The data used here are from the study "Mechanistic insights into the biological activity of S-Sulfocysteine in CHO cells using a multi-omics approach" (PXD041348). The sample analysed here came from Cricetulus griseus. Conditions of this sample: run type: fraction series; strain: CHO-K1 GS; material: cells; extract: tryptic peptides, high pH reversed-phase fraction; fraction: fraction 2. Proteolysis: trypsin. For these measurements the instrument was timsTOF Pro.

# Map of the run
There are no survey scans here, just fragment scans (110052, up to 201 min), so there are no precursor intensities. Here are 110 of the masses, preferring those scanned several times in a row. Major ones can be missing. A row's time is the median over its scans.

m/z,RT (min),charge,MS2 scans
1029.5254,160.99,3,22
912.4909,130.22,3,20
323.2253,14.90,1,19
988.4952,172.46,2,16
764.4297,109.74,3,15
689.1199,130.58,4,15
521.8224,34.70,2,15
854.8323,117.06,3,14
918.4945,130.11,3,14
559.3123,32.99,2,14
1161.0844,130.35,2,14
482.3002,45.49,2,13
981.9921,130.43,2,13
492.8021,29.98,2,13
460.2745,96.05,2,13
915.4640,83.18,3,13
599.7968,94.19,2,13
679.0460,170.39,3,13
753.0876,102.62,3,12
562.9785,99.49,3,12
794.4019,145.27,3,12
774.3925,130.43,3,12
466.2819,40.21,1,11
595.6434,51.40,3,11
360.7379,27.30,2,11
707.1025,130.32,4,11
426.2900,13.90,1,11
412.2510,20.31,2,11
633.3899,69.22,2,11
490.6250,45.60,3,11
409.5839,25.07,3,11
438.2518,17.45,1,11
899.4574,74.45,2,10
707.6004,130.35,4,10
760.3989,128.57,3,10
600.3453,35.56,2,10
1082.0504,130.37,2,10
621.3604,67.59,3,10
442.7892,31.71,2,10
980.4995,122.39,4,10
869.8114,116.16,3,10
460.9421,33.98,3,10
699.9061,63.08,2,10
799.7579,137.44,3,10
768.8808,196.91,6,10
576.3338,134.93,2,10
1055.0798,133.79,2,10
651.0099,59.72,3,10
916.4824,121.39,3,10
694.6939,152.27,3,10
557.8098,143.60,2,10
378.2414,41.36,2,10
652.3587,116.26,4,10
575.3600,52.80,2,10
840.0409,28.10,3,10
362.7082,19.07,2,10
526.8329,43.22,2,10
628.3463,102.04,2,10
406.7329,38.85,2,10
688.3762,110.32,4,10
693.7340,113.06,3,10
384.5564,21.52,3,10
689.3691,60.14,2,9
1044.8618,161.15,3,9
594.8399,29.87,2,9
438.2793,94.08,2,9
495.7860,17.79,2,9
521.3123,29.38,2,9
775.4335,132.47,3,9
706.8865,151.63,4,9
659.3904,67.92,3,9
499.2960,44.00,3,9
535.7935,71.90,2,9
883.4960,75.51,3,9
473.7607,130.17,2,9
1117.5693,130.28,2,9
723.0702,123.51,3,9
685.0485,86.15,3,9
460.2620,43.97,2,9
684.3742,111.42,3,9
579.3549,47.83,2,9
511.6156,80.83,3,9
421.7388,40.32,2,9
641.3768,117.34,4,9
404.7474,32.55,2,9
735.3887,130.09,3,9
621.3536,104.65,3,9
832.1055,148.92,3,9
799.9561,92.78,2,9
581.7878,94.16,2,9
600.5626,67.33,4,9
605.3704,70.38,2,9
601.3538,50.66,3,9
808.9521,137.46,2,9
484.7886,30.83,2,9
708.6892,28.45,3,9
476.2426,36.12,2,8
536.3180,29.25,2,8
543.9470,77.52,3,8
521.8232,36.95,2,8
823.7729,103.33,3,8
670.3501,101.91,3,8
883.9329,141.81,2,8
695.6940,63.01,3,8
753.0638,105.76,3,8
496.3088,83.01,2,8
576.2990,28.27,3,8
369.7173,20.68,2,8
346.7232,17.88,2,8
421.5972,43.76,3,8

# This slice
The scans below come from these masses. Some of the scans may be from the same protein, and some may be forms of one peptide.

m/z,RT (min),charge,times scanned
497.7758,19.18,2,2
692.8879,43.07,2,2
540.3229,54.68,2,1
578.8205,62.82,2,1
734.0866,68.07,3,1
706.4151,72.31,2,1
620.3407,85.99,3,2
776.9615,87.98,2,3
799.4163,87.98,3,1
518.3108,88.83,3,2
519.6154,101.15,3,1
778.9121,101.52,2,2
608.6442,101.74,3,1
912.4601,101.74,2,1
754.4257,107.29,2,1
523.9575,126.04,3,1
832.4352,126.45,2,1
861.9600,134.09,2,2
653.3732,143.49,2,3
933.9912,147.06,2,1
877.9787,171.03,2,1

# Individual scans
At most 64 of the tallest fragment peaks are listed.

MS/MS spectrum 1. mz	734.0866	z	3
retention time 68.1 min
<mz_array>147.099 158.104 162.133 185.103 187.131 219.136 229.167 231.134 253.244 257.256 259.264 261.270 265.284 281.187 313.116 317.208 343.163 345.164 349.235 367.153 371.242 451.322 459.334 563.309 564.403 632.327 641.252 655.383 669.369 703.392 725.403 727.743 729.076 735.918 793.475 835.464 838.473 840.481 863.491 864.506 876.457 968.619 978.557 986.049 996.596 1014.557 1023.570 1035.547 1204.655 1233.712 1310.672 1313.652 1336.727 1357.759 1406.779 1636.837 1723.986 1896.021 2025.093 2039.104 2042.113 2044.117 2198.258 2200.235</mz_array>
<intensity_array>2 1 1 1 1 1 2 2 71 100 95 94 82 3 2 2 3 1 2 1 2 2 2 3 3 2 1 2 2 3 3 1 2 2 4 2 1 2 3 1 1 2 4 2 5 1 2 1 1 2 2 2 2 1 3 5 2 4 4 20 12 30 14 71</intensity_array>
Peptide: [TMTpro]-GDSK[TMTpro]PENAGGDLK[TMTpro] [80%]
Source protein: GMP synthase [glutamine-hydrolyzing] (H671_1g3024, A0A061IIS2), if the peptide is right
Explained peaks: {"y1": 451.322, "y2": 564.403, "y5": 793.475, "y6": 864.506, "y7": 978.557, "y9": 1204.655, "y11": 1723.986, "b4": 996.596, "b7": 1336.727, "b11": 1636.837, "p": 2200.235}

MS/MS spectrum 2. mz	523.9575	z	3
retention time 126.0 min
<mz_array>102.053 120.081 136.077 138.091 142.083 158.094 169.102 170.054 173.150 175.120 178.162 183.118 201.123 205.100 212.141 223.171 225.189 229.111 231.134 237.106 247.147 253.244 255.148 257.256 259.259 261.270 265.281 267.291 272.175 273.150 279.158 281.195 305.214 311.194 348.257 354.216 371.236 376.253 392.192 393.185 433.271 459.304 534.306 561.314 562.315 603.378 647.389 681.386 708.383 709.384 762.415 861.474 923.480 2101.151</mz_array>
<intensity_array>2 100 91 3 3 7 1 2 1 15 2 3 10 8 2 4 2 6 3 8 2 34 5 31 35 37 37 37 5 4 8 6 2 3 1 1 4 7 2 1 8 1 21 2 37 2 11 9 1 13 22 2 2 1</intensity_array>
Peptide: [TMTpro]-AGEFVDLYVPR [99%]
Source protein: 40S ribosomal protein S21 (Rps21, G3HGW7)
Explained peaks: {"y1": 175.120, "y2": 272.175, "y3": 371.236, "y4": 534.306, "y5": 647.389, "y6": 762.415, "y7": 861.474, "b1": 376.253, "b2": 433.271, "b3": 562.315, "b4": 709.384, "b6": 923.480, "y1-NH3": 158.094, "y2-NH3": 255.148, "y3-NH3": 354.216, "a1": 348.257, "a4": 681.386, "imm(F)": 120.081, "imm(Y)": 136.077, "tag ion": 305.214}

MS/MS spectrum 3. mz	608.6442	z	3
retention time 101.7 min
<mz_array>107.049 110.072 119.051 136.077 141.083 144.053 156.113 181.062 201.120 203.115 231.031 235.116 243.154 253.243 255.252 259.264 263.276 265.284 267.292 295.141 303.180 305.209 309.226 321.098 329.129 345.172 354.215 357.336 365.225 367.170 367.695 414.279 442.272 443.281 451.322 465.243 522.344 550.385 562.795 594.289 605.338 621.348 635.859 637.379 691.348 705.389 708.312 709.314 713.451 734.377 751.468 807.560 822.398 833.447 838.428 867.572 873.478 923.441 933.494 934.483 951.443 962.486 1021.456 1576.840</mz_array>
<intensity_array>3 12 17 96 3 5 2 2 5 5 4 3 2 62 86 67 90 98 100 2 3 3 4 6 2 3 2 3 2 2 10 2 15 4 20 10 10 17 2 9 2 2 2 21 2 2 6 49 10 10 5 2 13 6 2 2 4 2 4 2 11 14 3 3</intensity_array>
Peptide: [TMTpro]-C[Carbamidomethyl]EDLEC[Carbamidomethyl]YVK[TMTpro] [99%]
Source protein: Large subunit GTPase 1 homolog (Lsg1, G3GSI7)
Explained peaks: {"y1": 451.322, "y2": 550.385, "y3": 713.451, "y4": 873.478, "b1": 465.243, "b2": 594.289, "b3": 709.314, "b4": 822.398, "b5": 951.443, "a5": 923.441, "imm(Y)": 136.077}

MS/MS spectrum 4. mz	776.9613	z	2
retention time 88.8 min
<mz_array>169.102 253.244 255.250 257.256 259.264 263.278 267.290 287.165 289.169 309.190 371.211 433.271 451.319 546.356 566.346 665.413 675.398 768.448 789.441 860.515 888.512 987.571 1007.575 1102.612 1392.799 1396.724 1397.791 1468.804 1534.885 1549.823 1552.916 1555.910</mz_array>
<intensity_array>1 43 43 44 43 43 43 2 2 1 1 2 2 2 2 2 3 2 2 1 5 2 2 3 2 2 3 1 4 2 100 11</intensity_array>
Peptide: [TMTpro]-QIENVVDK[TMTpro] [90%]
Source protein: Large subunit GTPase 1 homolog (Lsg1, G3GSI7)
Explained peaks: {"y1": 451.319, "y2": 566.346, "y3": 665.413, "y6": 1007.575, "b1": 433.271, "b2": 546.356, "b3": 675.398, "b4": 789.441, "b5": 888.512, "b6": 987.571, "b7": 1102.612, "y5-H2O": 860.515, "p-NH3++": 768.448, "p": 1552.916}

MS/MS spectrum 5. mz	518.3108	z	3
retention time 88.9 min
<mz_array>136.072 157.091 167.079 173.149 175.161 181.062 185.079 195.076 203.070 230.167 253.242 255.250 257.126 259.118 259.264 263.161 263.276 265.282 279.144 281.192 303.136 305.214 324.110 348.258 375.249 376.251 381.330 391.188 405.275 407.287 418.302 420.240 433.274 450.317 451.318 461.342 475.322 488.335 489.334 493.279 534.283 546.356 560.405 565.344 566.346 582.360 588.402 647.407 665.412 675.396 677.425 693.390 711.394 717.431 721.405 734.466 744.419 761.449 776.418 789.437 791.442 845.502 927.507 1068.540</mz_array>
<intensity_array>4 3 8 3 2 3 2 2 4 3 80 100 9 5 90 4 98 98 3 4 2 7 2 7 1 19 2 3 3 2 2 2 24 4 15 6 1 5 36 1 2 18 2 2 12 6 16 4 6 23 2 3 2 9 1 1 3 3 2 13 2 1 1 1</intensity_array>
The same neutral mass as scan 4, in a different charge state and at about the same time. The peaks in common include scan 4's b1, b2, b3, b4, y1, y2 and y3.
Peptide: [TMTpro]-QIENVVDK[TMTpro] [90%]
Source protein: Large subunit GTPase 1 homolog (Lsg1, G3GSI7)
Explained peaks: {"y1": 451.318, "y2": 566.346, "y3": 665.412, "b1": 433.274, "b2": 546.356, "b3": 675.396, "b4": 789.437, "a1": 405.275, "a3": 647.407, "a4": 761.449, "tag ion": 305.214}

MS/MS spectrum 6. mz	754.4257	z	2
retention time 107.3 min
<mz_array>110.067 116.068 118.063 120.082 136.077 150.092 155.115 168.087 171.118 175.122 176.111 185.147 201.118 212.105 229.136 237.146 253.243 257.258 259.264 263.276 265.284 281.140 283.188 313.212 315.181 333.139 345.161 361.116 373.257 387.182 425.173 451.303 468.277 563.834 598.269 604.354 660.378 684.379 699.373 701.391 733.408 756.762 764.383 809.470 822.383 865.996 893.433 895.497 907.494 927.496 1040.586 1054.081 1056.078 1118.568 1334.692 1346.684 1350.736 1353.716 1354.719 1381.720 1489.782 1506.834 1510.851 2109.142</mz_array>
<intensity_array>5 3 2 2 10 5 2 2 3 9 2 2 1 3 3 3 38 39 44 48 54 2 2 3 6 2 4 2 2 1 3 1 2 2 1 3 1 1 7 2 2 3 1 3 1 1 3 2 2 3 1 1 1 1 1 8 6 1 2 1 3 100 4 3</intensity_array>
Peptide: [TMTpro]-YLLDNPDVVR [90%]
Source protein: Electron transfer flavoprotein beta subunit lysine methyltransferase (Etfbkmt, A0A8C2MGD9)
Explained peaks: {"y1": 175.122, "y3": 373.257, "y6": 699.373, "y8": 927.496, "y9": 1040.586, "b1": 468.277, "b4": 809.470, "b7-NH3": 1118.568, "imm(Y)": 136.077}

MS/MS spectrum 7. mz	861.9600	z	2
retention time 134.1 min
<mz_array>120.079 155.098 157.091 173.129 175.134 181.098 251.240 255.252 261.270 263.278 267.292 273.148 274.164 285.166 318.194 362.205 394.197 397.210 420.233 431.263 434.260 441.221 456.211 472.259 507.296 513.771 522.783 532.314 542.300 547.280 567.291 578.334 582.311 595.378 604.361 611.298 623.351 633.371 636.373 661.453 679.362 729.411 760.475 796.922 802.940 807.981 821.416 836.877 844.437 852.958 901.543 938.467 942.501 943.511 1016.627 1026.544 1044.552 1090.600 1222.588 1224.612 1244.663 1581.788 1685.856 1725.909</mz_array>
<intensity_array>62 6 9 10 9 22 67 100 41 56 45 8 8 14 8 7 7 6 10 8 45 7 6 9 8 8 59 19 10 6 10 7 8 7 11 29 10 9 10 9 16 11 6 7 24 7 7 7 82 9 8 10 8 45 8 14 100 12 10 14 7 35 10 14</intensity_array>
Peptide: [TMTpro]-EPPTDVTPTFLTT [99%]
Source protein: GMP synthase [glutamine-hydrolyzing] (H671_1g3024, A0A061IIS2)
Explained peaks: {"y5": 582.311, "y6": 679.362, "b1": 434.260, "b4": 729.411, "b5": 844.437, "b6": 943.511, "b7": 1044.552, "b7-H2O": 1026.544, "p-H2O++": 852.958, "internal TFL": 362.205, "imm(F)": 120.079}

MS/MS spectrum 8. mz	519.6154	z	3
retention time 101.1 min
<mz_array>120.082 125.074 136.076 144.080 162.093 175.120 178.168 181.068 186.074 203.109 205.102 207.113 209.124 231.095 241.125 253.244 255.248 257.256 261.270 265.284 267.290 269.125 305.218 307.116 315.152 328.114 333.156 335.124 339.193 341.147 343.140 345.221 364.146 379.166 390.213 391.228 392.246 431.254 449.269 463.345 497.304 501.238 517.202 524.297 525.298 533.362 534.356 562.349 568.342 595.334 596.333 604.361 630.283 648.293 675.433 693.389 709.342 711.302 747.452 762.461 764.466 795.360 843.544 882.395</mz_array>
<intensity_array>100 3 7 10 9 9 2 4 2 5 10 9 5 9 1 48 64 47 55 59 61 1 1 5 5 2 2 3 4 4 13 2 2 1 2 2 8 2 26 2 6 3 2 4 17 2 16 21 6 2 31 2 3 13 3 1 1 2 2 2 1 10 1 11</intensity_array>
Peptide: [TMTpro]-SGLLSFEESQR [99%]
Source protein: Large subunit GTPase 1 homolog (Lsg1, G3GSI7)
Explained peaks: {"y1": 175.120, "y3": 390.213, "y5": 648.293, "y6": 795.360, "y7": 882.395, "b1": 392.246, "b2": 449.269, "b3": 562.349, "b4": 675.433, "b5": 762.461, "y4-H2O": 501.238, "y5-H2O": 630.283, "b2-H2O": 431.254, "a3": 534.356, "imm(F)": 120.082}

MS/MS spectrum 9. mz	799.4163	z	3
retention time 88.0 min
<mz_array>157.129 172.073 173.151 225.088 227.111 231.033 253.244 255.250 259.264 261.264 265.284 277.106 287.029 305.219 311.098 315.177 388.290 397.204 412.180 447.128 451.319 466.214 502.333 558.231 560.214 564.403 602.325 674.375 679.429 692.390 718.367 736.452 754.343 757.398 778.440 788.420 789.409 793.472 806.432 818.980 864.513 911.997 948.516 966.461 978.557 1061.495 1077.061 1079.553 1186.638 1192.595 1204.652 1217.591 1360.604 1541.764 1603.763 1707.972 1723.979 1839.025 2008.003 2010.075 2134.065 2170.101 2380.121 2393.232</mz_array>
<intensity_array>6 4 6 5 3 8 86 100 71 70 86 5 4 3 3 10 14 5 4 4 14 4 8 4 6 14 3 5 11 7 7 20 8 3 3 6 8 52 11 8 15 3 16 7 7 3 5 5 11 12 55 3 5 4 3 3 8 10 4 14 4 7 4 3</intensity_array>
Peptide: [Acetyl]-ALC[Carbamidomethyl]NGDSK[TMTpro]PENAGGDLK[TMTpro] [99%]
Source protein: GMP synthase [glutamine-hydrolyzing] (H671_1g3024, A0A061IIS2)
Explained peaks: {"y1": 451.319, "y2": 564.403, "y3": 679.429, "y4": 736.452, "y5": 793.472, "y6": 864.513, "y7": 978.557, "y9": 1204.652, "y10++": 818.980, "y11": 1723.979, "y12": 1839.025, "y13++": 948.516, "y14": 2010.075, "y15": 2170.101, "b5": 558.231, "b8": 1192.595, "b12": 1603.763, "y9-H2O": 1186.638, "internal PENA": 412.180, "internal C[Carbamidomethyl]NGD": 447.128, "internal GDSK[TMTpro]": 692.390}

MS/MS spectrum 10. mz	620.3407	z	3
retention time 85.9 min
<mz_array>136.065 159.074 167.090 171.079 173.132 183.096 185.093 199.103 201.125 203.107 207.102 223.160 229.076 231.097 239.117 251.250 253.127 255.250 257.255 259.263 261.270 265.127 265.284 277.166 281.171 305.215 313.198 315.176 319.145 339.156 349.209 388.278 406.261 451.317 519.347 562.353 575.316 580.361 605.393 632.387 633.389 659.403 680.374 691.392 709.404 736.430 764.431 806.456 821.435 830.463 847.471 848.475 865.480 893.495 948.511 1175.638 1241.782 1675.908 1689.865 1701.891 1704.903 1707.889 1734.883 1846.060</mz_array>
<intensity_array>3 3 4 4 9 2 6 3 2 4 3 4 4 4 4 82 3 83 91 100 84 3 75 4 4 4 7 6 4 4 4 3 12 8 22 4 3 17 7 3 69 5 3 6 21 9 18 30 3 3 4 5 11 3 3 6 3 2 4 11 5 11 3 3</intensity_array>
Peptide: [TMTpro]-TLNMTTSPEEK[TMTpro] [99%]
Source protein: GMP synthase [glutamine-hydrolyzing] (H671_1g3024, A0A061IIS2)
Explained peaks: {"y1": 451.317, "y2": 580.361, "y3": 709.404, "y4": 806.456, "y5": 893.495, "b1": 406.261, "b2": 519.347, "b3": 633.389, "b4": 764.431, "b5": 865.480, "y2-H2O": 562.353, "y3-H2O": 691.392, "b5-H2O": 847.471, "b6-H2O": 948.511, "a3": 605.393, "a4": 736.430, "tag ion": 305.215}

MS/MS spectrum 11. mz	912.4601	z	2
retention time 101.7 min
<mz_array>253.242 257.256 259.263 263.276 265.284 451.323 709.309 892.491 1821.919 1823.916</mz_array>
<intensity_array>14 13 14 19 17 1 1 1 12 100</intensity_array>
Peptide: [TMTpro]-C[Carbamidomethyl]EDLEC[Carbamidomethyl]YVK[TMTpro] [90%]
Source protein: Large subunit GTPase 1 homolog (Lsg1, G3GSI7)
Explained peaks: {"y1": 451.323, "b3": 709.309, "p": 1823.916}

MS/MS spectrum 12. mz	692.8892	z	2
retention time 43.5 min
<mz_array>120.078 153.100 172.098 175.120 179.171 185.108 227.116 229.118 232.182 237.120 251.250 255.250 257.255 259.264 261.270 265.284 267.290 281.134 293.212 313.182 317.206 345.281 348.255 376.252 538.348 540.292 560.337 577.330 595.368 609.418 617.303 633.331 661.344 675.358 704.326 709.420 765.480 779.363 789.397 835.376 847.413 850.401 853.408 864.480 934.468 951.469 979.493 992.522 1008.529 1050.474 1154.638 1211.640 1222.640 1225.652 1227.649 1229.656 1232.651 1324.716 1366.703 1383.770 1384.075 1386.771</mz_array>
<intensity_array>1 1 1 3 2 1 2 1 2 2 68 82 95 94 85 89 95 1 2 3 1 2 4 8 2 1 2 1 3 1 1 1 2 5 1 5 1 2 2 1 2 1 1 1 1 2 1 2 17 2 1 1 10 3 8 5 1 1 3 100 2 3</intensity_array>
Peptide: no confident match

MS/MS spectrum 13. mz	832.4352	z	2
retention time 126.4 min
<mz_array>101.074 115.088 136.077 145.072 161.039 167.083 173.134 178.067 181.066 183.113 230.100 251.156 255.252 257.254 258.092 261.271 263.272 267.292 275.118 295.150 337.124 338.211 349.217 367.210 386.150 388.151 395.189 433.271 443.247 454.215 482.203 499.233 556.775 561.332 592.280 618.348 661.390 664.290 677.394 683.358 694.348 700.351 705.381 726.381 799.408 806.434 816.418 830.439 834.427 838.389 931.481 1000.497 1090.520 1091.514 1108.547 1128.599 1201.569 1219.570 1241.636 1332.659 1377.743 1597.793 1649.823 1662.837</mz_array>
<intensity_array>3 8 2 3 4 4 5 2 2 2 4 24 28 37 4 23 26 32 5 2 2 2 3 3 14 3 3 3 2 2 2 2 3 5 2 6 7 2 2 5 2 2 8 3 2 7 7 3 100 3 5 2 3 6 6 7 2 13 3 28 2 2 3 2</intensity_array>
Peptide: [TMTpro]-QQGSEPC[Carbamidomethyl]QILSL [99%]
Source protein: Nucleoporin Nup43 (Nup43, A0A061IIZ7)
Explained peaks: {"y7": 830.439, "b1": 433.271, "b2": 561.332, "b3": 618.348, "b4": 705.381, "b5": 834.427, "b6": 931.481, "b7": 1091.514, "b8": 1219.570, "b9": 1332.659, "b5-H2O": 816.418, "b8-H2O": 1201.569, "a4": 677.394, "a5": 806.434, "internal PC[Carbamidomethyl]Q": 386.150, "internal PC[Carbamidomethyl]QI": 499.233}

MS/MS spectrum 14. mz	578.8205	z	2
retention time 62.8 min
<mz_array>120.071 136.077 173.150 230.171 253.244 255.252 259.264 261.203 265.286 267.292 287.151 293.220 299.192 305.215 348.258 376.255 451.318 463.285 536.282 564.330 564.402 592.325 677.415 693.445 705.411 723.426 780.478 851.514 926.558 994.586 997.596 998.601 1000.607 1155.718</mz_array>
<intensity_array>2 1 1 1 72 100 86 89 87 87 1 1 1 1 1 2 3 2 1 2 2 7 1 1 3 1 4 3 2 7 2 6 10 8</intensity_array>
Peptide: no confident match

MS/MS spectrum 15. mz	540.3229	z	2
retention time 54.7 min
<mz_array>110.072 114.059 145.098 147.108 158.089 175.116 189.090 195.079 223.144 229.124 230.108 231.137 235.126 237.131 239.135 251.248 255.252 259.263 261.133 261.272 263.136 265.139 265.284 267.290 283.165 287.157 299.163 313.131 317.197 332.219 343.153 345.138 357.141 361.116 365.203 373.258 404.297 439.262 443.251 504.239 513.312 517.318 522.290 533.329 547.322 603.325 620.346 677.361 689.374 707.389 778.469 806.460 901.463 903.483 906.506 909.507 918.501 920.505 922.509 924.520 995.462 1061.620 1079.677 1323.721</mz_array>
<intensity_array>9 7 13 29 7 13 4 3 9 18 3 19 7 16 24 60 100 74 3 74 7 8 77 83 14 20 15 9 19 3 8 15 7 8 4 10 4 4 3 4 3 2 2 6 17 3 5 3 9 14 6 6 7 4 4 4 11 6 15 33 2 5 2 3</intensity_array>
Peptide: [TMTpro]-VESSVVR [90%]
Source protein: rRNA adenine N(6)-methyltransferase (Dimt1, G3GV26)
Explained peaks: {"y1": 175.116, "y3": 373.258, "y5": 547.322, "b2": 533.329, "b3": 620.346, "b4": 707.389, "b5": 806.460, "b4-H2O": 689.374, "a5": 778.469}

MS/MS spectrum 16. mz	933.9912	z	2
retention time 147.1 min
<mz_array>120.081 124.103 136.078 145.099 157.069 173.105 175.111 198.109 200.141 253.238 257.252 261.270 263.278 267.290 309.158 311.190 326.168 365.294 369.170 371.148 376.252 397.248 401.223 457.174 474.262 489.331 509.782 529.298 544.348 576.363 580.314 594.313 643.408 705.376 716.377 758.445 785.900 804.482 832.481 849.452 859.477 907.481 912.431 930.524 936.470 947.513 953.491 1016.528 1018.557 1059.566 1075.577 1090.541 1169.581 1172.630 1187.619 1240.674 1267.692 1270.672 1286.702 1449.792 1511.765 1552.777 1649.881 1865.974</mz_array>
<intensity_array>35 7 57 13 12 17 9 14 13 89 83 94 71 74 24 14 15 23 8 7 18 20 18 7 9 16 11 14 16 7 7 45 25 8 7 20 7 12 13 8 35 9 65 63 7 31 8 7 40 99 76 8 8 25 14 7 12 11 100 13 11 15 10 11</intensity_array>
Peptide: [TMTpro]-ALSQQDAGPLDSTFI [99%]
Source protein: Suppressor APC domain-containing protein 2 isoform X3 (Sapcd2, A0A9J7JSS7)
Explained peaks: {"y8": 849.452, "b1": 376.252, "b2": 489.331, "b3": 576.363, "b5": 832.481, "b6": 947.513, "b7": 1018.557, "b8": 1075.577, "b9": 1172.630, "b10-H2O": 1267.692, "imm(F)": 120.081}

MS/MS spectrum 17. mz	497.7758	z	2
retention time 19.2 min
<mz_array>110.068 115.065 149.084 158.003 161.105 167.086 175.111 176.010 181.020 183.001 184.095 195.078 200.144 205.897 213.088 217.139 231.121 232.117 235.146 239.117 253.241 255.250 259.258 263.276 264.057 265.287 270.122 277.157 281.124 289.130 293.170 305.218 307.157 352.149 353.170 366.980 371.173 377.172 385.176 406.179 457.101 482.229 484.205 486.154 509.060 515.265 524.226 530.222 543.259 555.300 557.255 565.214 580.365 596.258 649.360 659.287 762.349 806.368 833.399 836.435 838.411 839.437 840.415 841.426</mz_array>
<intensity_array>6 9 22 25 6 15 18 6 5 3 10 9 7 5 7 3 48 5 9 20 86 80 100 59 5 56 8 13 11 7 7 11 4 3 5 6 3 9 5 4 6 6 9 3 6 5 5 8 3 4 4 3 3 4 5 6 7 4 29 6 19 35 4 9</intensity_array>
Peptide: unidentified

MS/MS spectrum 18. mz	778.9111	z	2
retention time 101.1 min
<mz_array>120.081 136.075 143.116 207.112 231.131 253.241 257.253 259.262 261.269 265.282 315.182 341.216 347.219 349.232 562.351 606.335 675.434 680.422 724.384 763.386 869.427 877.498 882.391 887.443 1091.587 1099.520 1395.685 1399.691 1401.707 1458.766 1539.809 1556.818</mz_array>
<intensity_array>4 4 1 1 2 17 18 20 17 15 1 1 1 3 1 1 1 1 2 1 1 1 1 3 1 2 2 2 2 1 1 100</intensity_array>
Peptide: [TMTpro]-SGLLSFEESQR [40%]
Source protein: Large subunit GTPase 1 homolog (Lsg1, G3GSI7), if the peptide is right
Explained peaks: {"y7": 882.391, "b3": 562.351, "b4": 675.434, "p": 1556.818, "imm(F)": 120.081}

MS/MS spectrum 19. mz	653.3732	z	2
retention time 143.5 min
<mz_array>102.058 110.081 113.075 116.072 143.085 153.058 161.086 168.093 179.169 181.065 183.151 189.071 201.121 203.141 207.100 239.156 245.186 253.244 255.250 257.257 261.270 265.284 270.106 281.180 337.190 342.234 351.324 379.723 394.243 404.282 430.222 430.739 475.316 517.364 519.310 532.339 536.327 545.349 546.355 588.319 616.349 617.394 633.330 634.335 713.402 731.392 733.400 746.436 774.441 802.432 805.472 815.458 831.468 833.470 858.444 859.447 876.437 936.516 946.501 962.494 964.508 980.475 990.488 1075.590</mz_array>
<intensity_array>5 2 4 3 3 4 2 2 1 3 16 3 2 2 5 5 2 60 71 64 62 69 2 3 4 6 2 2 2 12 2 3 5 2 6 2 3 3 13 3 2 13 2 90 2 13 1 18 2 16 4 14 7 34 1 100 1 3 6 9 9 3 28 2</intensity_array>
Peptide: no confident match

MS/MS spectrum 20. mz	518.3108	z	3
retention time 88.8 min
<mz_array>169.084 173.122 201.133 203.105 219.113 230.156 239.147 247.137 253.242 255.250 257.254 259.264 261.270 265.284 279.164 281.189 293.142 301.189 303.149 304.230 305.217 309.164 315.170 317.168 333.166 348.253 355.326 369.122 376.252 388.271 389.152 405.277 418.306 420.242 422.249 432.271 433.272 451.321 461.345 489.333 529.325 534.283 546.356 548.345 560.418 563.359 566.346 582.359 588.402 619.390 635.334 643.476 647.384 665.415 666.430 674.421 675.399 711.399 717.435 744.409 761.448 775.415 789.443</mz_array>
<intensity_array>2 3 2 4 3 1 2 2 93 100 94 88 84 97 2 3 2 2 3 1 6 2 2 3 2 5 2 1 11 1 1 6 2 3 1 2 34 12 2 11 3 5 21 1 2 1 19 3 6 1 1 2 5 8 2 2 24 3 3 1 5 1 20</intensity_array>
Same precursor as scan 5 and at about the same time. Recurring here: scan 5's b1, b2, b3, b4, y1, y2 and y3.
Peptide: [TMTpro]-QIENVVDK[TMTpro] [99%]
Source protein: Large subunit GTPase 1 homolog (Lsg1, G3GSI7)
Explained peaks: {"y1": 451.321, "y2": 566.346, "y3": 665.415, "b1": 433.272, "b2": 546.356, "b3": 675.399, "b4": 789.443, "b2-NH3": 529.325, "a1": 405.277, "a4": 761.448}

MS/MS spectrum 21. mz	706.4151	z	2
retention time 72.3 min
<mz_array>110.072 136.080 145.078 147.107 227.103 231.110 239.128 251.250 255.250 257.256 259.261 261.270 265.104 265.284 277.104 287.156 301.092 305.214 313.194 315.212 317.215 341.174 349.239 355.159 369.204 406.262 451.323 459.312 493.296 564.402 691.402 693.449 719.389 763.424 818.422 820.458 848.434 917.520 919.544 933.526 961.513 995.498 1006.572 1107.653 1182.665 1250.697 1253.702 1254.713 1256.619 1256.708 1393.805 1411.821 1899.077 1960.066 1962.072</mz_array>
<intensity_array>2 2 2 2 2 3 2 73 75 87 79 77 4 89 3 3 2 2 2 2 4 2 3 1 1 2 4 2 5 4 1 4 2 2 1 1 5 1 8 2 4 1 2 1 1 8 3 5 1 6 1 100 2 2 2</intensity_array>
Peptide: [TMTpro]-TSPEELK[TMTpro] [85%] or [TMTpro]-TSPEEIK[TMTpro] [5%]
Source protein: Large subunit GTPase 1 homolog (Lsg1, G3GSI7)
Explained peaks, taking the likeliest candidate: {"y1": 451.323, "y2": 564.402, "y3": 693.449, "y5": 919.544, "y6": 1006.572, "b1": 406.262, "b2": 493.296, "b4": 719.389, "b5": 848.434, "b6": 961.513, "a6": 933.526, "p": 1411.821, "tag ion": 305.214}

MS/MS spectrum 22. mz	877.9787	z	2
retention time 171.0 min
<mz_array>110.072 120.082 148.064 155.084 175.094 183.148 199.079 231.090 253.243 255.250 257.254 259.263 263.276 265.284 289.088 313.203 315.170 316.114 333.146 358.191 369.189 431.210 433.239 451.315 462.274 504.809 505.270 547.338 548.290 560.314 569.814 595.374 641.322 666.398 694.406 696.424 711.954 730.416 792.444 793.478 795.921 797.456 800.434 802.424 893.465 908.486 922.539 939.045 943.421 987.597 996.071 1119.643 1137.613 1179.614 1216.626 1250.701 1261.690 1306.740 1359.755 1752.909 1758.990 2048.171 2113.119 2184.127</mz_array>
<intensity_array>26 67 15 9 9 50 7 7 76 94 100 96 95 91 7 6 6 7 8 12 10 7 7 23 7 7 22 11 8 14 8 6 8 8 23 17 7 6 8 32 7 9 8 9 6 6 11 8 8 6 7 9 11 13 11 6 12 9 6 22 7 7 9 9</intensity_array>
Peptide: [TMTpro]-ELFVQSEIFPLE [75%]
Source protein: GMP synthase [glutamine-hydrolyzing] (H671_1g3024, A0A061IIS2), if the peptide is right
Explained peaks: {"y3": 358.191, "y4": 505.270, "b2": 547.338, "b3": 694.406, "b4": 793.478, "b7": 1137.613, "b8": 1250.701, "imm(F)": 120.082}

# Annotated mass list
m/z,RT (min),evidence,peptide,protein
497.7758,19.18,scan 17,no label,-
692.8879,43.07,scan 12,no label,-
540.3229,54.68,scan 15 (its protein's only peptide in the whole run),[TMTpro]-VESSVVR,Dimt1 (rests on one peptide)
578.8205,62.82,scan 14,no label,-
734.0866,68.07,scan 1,[TMTpro]-GDSK[TMTpro]PENAGGDLK[TMTpro] (uncertain),"GMP synthase [glutamine-hydrolyzing] (A0A061IIS2), if the peptide is right"
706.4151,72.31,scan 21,[TMTpro]-TSPEELK[TMTpro],Lsg1
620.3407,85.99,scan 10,[TMTpro]-TLNMTTSPEEK[TMTpro],GMP synthase [glutamine-hydrolyzing] (A0A061IIS2)
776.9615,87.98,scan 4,[TMTpro]-QIENVVDK[TMTpro],Lsg1
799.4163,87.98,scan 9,[Acetyl]-ALC[Carbamidomethyl]NGDSK[TMTpro]PENAGGDLK[TMTpro],GMP synthase [glutamine-hydrolyzing] (A0A061IIS2)
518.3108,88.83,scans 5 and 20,[TMTpro]-QIENVVDK[TMTpro],Lsg1
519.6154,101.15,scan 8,[TMTpro]-SGLLSFEESQR,Lsg1
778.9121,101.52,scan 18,[TMTpro]-SGLLSFEESQR (only a guess),"Lsg1, if the peptide is right"
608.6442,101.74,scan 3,[TMTpro]-C[Carbamidomethyl]EDLEC[Carbamidomethyl]YVK[TMTpro],Lsg1
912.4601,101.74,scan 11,[TMTpro]-C[Carbamidomethyl]EDLEC[Carbamidomethyl]YVK[TMTpro],Lsg1
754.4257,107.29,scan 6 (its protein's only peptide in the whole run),[TMTpro]-YLLDNPDVVR,Etfbkmt (rests on one peptide)
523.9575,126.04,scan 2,[TMTpro]-AGEFVDLYVPR,Rps21
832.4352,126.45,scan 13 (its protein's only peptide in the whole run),[TMTpro]-QQGSEPC[Carbamidomethyl]QILSL,Nup43 (rests on one peptide)
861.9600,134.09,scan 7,[TMTpro]-EPPTDVTPTFLTT,GMP synthase [glutamine-hydrolyzing] (A0A061IIS2)
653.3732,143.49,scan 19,no label,-
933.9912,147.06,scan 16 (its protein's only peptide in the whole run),[TMTpro]-ALSQQDAGPLDSTFI,Sapcd2 (rests on one peptide)
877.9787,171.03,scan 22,[TMTpro]-ELFVQSEIFPLE (uncertain),"GMP synthase [glutamine-hydrolyzing] (A0A061IIS2), if the peptide is right"

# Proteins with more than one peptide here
- Scans 3, 4, 5, 8, 11, 20 and 21: 4 peptides of Large subunit GTPase 1 homolog (Lsg1, G3GSI7). These scans cover residues 89-99, 123-129, 191-199 and 577-584 of its 648 residues. Scan 18 may belong here too.
- Scans 7, 9 and 10: 3 peptides of GMP synthase [glutamine-hydrolyzing] (H671_1g3024, A0A061IIS2). These scans cover residues 2-18, 342-352 and 586-598 of its 709 residues. Scans 1 and 22 may belong here too.